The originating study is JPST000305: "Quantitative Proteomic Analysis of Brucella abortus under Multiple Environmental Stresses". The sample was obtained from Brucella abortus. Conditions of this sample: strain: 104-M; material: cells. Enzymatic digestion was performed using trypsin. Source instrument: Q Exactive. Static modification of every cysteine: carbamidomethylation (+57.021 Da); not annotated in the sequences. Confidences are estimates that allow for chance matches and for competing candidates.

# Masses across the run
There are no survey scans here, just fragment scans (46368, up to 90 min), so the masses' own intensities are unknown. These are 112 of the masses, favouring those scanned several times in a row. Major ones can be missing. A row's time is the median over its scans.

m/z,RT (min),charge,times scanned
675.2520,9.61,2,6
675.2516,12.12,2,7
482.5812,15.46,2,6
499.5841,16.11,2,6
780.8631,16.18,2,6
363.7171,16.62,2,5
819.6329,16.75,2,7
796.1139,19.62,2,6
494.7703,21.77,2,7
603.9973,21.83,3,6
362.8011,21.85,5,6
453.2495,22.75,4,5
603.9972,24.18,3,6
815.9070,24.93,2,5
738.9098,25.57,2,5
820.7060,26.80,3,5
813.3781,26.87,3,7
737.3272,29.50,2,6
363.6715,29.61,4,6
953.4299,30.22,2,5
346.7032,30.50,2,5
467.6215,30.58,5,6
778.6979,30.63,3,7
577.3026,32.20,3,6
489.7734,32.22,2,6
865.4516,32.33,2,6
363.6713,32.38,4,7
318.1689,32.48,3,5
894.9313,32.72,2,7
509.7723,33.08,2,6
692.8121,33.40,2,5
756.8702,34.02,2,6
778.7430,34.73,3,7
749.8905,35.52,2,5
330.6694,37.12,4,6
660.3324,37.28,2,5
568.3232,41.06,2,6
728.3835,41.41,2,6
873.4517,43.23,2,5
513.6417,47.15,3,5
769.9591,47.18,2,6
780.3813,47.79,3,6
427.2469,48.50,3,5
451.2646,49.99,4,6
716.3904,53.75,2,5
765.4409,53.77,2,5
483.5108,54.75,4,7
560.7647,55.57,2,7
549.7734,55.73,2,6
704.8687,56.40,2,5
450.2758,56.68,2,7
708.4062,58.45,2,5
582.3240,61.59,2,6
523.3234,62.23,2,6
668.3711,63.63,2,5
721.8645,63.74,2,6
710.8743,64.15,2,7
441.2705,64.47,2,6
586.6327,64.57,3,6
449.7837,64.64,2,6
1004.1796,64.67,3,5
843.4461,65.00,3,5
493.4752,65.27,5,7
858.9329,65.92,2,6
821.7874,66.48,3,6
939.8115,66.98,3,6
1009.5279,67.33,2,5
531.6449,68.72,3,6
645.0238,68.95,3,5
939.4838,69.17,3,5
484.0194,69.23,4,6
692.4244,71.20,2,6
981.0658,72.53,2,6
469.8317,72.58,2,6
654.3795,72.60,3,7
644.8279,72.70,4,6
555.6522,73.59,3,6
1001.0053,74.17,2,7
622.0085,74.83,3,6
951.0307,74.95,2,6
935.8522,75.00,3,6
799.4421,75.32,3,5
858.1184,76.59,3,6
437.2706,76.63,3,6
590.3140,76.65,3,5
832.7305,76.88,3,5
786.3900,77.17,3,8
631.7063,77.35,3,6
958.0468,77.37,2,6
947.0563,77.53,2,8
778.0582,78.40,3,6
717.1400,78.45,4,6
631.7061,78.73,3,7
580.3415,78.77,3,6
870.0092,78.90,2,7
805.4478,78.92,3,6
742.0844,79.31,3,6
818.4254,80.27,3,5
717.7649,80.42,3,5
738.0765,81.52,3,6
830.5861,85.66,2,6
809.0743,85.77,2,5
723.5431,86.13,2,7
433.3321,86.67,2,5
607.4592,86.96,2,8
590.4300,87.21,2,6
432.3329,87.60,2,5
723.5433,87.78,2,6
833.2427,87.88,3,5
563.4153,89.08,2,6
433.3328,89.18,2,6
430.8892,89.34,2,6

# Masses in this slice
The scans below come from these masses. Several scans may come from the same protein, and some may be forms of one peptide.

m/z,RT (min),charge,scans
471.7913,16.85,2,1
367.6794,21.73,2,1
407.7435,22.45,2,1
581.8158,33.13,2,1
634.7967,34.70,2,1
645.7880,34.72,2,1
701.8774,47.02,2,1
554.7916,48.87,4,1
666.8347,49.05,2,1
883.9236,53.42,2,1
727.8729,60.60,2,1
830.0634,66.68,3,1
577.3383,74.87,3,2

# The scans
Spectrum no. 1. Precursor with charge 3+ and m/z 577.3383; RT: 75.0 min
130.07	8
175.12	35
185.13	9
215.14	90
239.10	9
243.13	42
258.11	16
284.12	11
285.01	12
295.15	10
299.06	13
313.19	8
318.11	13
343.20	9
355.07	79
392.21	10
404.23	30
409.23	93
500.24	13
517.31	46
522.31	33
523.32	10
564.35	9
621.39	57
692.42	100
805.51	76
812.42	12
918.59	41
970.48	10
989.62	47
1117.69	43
Plausible peptides:
1) LEAADIQALLAVLPHR (confident, 99%)
Peak assignments:
ion	m/z
y1	175.12
y3	409.23
y4	522.31
y5	621.39
y6	692.42
y7	805.51
y8	918.59
y9	989.62
y10	1117.69
b2	243.13
b5	500.24
b8	812.42
y2-NH3	295.15
y3-NH3	392.21
a2	215.14
internal AL	185.13
internal AAD	258.11
internal IQA	313.19

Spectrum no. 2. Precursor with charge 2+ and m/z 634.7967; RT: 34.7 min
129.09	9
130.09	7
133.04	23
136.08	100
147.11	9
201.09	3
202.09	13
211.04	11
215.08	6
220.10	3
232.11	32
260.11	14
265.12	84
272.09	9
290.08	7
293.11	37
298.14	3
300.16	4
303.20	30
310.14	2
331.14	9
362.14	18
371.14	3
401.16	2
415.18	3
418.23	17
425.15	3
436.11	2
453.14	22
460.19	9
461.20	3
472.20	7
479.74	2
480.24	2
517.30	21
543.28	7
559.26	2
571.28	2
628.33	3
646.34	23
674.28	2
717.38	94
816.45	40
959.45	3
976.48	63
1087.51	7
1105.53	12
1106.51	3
Plausible peptides:
1) YECVAEVDGVK (confident, 99%)
Peak assignments:
ion	m/z
y1	147.11
y3	303.20
y4	418.23
y5	517.30
y6	646.34
y7	717.38
y8	816.45
y9	976.48
y10	1105.53
b2	293.11
b3	453.14
y1-NH3	130.09
y6-H2O	628.33
y9-NH3	959.45
y9-H2O 2+	479.74
y10-H2O	1087.51
a2	265.12
a3	425.15
internal AE	201.09
internal CV-CO	232.11
internal CV	260.11
internal EC	290.08
internal VAE	300.16
internal CVA	331.14
internal EVDG	401.16
internal AEVD	415.18
internal ECVA	460.19
imm. C(cam)	133.04
imm. Y	136.08
y9-H2O 2+ M+1	480.24

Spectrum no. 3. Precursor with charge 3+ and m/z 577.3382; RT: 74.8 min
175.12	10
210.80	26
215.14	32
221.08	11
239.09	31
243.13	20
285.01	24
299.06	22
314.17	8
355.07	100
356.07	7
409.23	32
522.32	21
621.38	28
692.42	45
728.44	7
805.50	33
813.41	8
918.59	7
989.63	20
The same precursor as scan 1 and at about the same time. The peaks in common include that scan's y1, y3, y4, y5, y6, y7, y8 and y9.
Plausible peptides:
1) LEAADIQALLAVLPHR (confident, 99%)
Peak assignments:
ion	m/z
y1	175.12
y3	409.23
y4	522.32
y5	621.38
y6	692.42
y7	805.50
y8	918.59
y9	989.63
b2	243.13
b3	314.17
a2	215.14

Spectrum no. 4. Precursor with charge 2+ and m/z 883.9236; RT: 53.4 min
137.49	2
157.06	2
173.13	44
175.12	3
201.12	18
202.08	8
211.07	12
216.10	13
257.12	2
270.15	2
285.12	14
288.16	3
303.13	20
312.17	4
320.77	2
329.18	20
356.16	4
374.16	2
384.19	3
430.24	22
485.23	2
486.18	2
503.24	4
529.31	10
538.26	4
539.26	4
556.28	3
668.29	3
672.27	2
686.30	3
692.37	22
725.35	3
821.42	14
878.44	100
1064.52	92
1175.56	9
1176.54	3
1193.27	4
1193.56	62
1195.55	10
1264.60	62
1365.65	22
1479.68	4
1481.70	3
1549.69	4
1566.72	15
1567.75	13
Plausible peptides:
1) AVSSSAAAGAQKM(ox)TGEER (possible, 60%)
Peak assignments:
ion	m/z
y1	175.12
y11	1193.56
y12	1264.60
b6	503.24
y11-H2O	1175.56
y11-NH3	1176.54
b6-H2O	485.23
b7-H2O	556.28
internal GAQ	257.12

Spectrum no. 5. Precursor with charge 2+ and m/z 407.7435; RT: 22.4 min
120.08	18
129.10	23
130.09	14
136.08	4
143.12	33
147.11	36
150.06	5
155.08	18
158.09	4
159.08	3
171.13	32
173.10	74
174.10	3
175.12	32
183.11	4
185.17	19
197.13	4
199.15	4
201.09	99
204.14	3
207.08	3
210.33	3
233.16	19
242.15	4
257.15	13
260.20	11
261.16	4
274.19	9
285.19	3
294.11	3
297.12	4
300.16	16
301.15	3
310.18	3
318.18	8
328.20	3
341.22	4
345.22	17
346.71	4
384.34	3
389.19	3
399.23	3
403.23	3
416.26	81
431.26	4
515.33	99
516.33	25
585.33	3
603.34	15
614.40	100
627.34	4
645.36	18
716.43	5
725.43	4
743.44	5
Plausible peptides:
1) AEVVAAVR (confident, 99%)
Peak assignments:
ion	m/z
y1	175.12
y2	274.19
y3	345.22
y4	416.26
y5	515.33
y6	614.40
y7	743.44
b3	300.16
y1-NH3	158.09
y3-NH3	328.20
y7-H2O	725.43
p-NH3 2+	399.23
internal VV	199.15
internal VAA	242.15
internal VVAA	341.22

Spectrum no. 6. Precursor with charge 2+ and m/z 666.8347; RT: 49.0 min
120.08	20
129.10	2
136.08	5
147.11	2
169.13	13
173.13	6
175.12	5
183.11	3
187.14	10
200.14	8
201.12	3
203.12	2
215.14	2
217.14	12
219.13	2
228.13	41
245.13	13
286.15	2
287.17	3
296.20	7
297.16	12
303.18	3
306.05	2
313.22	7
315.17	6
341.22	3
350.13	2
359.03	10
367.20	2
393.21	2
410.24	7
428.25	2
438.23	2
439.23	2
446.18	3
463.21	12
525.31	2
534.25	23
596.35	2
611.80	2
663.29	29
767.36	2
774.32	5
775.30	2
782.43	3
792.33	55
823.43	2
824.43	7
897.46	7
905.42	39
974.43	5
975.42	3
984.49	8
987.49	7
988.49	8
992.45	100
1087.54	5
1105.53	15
Plausible peptides:
1) GGLLSLEEACQR (confident, 99%)
Peak assignments:
ion	m/z
y1	175.12
y2	303.18
y3	463.21
y4	534.25
y5	663.29
y6	792.33
y7	905.42
y8	992.45
y9	1105.53
b3	228.13
b4	341.22
b5	428.25
y2-NH3	286.15
y3-NH3	446.18
y6-H2O	774.32
y6-NH3	775.30
y8-H2O	974.43
y8-NH3	975.42
y9-H2O	1087.54
b5-H2O	410.24
a3	200.14
a4	313.22
internal LS-CO	173.13
internal LS-H2O	183.11
internal LS	201.12
Apparently also in the isolation window: SDFSDWAGHIAK/2 at m/z 667.31, with y1 147.11, b3 350.13, y5 525.31, y6 596.35, y7 782.43, y8 897.46, y9 984.49

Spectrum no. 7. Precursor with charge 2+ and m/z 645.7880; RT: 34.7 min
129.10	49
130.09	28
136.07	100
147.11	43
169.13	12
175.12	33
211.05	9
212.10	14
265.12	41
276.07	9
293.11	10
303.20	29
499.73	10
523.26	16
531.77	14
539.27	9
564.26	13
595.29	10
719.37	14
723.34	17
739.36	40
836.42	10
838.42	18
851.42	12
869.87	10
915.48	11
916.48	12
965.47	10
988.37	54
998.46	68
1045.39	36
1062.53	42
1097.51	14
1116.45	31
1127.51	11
Compared with scan 2, the neutral mass is about 21.98 Da heavier. Recurring here: that scan's b2, y1 and y3. Shifted by that mass: that scan's y5 to 539.27, y7 to 739.36, y8 to 838.42, y9 to 998.46, y10 to 1127.51.
Plausible peptides:
1) YECVAEVDGVK with a sodium ion in place of a proton (+21.982 Da) (unlocalised) (probable, 90%)
Peak assignments:
ion	m/z
y1	147.11
y3	303.20
y5	539.27
y7	739.36
y8	838.42
y9	998.46
y9 2+	499.73
y10	1127.51
y10 2+	564.26
b2	293.11
b8	988.37
b9	1045.39
y1-H2O	129.10
y1-NH3	130.09
a2	265.12
imm. Y	136.07

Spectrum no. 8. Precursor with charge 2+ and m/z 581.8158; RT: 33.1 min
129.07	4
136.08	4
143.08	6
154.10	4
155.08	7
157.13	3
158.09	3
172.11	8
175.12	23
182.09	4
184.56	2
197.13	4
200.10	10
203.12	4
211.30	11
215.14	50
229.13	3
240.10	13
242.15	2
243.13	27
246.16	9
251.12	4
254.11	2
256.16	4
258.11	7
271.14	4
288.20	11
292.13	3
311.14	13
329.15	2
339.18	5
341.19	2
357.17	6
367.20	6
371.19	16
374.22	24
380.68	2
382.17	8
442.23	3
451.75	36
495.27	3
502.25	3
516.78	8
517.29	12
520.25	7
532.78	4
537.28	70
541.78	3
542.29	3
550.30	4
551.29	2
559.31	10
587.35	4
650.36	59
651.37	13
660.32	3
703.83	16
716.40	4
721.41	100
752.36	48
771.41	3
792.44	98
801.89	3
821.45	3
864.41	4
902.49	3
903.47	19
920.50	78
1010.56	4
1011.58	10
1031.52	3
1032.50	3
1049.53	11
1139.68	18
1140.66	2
Plausible peptides:
1) LEQAALYQAR (confident, 99%)
Peak assignments:
ion	m/z
y1	175.12
y2	246.16
y3	374.22
y4	537.28
y5	650.36
y6	721.41
y7	792.44
y8	920.50
y9	1049.53
b2	243.13
b3	371.19
b4	442.23
y1-NH3	158.09
y2-NH3	229.13
y4-NH3	520.25
y8-NH3	903.47
y9-H2O	1031.52
b7-H2O	771.41
a2	215.14
internal AA	143.08
internal QA-CO	172.11
internal QA	200.10
internal EQ-H2O	240.10
internal EQ	258.11
internal QAA	271.14
internal YQ	292.13
internal EQA-H2O	311.14
internal EQA	329.15
imm. Y	136.08

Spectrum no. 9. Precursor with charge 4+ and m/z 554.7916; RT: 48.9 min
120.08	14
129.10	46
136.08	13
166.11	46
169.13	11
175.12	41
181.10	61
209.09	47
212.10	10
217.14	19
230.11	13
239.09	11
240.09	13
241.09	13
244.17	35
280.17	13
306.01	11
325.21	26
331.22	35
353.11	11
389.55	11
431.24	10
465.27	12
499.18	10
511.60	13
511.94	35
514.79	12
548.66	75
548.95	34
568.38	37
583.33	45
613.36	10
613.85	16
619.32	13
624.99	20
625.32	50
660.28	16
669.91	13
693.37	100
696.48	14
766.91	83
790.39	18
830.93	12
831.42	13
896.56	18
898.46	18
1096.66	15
Plausible peptides: not identified

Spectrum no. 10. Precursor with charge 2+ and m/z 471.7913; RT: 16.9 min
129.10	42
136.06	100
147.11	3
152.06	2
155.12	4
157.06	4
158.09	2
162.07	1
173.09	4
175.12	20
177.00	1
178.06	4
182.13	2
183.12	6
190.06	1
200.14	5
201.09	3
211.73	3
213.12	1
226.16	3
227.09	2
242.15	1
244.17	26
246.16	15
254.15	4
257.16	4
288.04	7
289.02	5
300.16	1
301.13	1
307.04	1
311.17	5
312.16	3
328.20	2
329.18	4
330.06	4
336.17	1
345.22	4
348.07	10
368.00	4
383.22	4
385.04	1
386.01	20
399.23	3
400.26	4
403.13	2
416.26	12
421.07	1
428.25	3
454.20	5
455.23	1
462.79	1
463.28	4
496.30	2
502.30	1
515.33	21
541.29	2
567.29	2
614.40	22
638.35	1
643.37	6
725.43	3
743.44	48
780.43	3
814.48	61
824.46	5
Against scan 5, this peptide measures about 128.10 Da heavier. Shared peaks include scan 5's y3, y4, y5, y6 and y7. Moved by the same mass: scan 5's b3 to 428.25 (b4 here).
Plausible peptides:
1) KAEVVAAVR (confident, 99%)
Peak assignments:
ion	m/z
y3	345.22
y4	416.26
y5	515.33
y6	614.40
y7	743.44
y8	814.48
b2	200.14
b3	329.18
b4	428.25
y1-NH3	158.09
y2-NH3	257.16
y3-NH3	328.20
y7-H2O	725.43
b2-H2O	182.13
b3-H2O	311.17
b3-NH3	312.16
a4	400.26
p-H2O 2+	462.79
p-NH3 2+	463.28
internal AE-CO	173.09
internal AE	201.09
internal VAA	242.15
internal AEV	300.16

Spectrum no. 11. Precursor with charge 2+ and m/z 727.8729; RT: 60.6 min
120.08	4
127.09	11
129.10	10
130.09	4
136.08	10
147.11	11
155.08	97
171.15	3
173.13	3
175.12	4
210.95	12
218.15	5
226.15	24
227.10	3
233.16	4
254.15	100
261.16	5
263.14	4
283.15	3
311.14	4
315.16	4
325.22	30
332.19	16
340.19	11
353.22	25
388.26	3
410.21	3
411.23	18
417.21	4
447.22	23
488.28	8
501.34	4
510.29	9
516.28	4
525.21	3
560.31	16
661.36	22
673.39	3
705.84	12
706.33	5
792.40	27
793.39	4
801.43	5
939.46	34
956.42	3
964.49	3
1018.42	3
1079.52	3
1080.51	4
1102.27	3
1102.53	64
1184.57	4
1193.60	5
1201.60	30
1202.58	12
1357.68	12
Plausible peptides:
1) PGVVYFMTIDNAK (confident, 99%)
Peak assignments:
ion	m/z
y1	147.11
y2	218.15
y3	332.19
y4	447.22
y5	560.31
y6	661.36
y7	792.40
y8	939.46
y9	1102.53
y10	1201.60
y12	1357.68
b2	155.08
b3	254.15
b4	353.22
b5	516.28
y1-H2O	129.10
y1-NH3	130.09
y3-NH3	315.16
y10-NH3	1184.57
a2	127.09
a3	226.15
a4	325.22
internal VY	263.14
internal VYF	410.21
imm. F	120.08
imm. Y	136.08

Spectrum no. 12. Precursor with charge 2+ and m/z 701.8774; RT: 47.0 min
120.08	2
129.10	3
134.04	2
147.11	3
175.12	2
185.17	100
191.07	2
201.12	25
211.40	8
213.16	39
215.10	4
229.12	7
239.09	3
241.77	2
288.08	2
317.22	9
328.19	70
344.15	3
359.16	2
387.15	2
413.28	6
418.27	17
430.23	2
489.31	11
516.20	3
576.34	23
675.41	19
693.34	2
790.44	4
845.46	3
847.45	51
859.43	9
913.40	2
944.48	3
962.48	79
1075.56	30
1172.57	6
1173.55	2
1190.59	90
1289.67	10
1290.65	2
Plausible peptides:
1) IVDIDGDVSATGIK (confident, 99%)
Peak assignments:
ion	m/z
y1	147.11
y3	317.22
y4	418.27
y5	489.31
y6	576.34
y7	675.41
y9	847.45
y10	962.48
y11	1075.56
y12	1190.59
y13	1289.67
b2	213.16
b3	328.19
y1-H2O	129.10
y12-H2O	1172.57
a2	185.17
internal DI-CO	201.12
internal VD	215.10
internal DI	229.12
internal DGD	288.08
internal DID	344.15
internal GDVS	359.16
internal DGDV	387.15

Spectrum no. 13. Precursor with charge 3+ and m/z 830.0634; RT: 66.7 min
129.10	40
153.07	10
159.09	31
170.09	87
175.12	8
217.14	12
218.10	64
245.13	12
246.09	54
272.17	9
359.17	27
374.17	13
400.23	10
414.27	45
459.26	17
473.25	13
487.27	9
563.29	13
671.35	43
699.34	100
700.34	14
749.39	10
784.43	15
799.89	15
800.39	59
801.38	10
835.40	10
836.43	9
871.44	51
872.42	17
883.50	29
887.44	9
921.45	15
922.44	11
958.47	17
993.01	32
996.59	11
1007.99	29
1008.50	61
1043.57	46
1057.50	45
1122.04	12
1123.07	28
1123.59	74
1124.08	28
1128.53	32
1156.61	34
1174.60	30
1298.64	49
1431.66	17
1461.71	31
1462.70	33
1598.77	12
Plausible peptides:
1) NMLDPTFAHYGLAWATPESNPR (confident, 99%)
Peak assignments:
ion	m/z
y1	175.12
y2	272.17
y4	473.25
y6	699.34
y7	800.39
y8	871.44
y9	1057.50
y10	1128.53
y12	1298.64
y13	1461.71
y14	1598.77
y14 2+	799.89
y15 2+	835.40
y18 2+	1007.99
y20 2+	1122.04
b2	246.09
b3	359.17
b13	1431.66
a2	218.10
internal ML-CO	217.14
internal ML	245.13
imm. W	159.09
y18 2+ M+1	1008.50
y13 M+1	1462.70

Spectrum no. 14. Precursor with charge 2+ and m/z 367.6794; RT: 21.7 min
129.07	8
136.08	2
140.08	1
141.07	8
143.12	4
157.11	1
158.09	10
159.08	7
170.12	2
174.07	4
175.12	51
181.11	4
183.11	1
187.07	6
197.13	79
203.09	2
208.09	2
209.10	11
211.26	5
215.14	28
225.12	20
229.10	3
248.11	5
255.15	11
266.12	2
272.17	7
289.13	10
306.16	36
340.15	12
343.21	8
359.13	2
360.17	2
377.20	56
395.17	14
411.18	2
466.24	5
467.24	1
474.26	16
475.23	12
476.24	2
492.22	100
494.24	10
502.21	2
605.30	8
Plausible peptides: no peptide assigned

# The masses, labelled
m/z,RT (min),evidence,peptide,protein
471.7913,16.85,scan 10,KAEVVAAVR,DUF1153 domain-containing protein (Q57BS9)
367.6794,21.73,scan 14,unassigned,-
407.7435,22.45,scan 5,AEVVAAVR,DUF1153 domain-containing protein (Q57BS9)
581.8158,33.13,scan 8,LEQAALYQAR,SCP domain-containing protein (Q57F49)
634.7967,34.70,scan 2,YECVAEVDGVK,fabZ
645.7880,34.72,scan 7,"YECVAEVDGVK and a sodium ion in place of a proton (+21.982 Da), position not fixed by the fragments",fabZ
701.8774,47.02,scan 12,IVDIDGDVSATGIK,fabZ
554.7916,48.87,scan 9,unassigned,-
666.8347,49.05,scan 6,GGLLSLEEACQR,DUF1153 domain-containing protein (Q57BS9)
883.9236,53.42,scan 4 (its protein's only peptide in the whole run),AVSSSAAAGAQKM(ox)TGEER (uncertain),"Major facilitator family transporter (Q579A9), if the peptide is right (rests on one peptide)"
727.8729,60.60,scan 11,PGVVYFMTIDNAK,fabZ
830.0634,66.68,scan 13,NMLDPTFAHYGLAWATPESNPR,SCP domain-containing protein (Q57F49)
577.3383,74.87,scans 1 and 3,LEAADIQALLAVLPHR,fabZ

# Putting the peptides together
- Scans 1, 2, 3, 7, 11 and 12: 4 peptides of 3-hydroxyacyl-[acyl-carrier-protein] dehydratase FabZ (fabZ, P0C104). These scans cover residues 9-24, 33-46, 91-103 and 130-140 of its 157 residues.
- Scans 5, 6 and 10: 3 peptides of DUF1153 domain-containing protein (BruAb1_1580, Q57BS9). These scans cover residues 38-58 of its 91 residues.
- Scans 8 and 13: 2 peptides of SCP domain-containing protein (BruAb1_0335, Q57F49). These scans cover residues 41-50 and 108-129 of its 139 residues.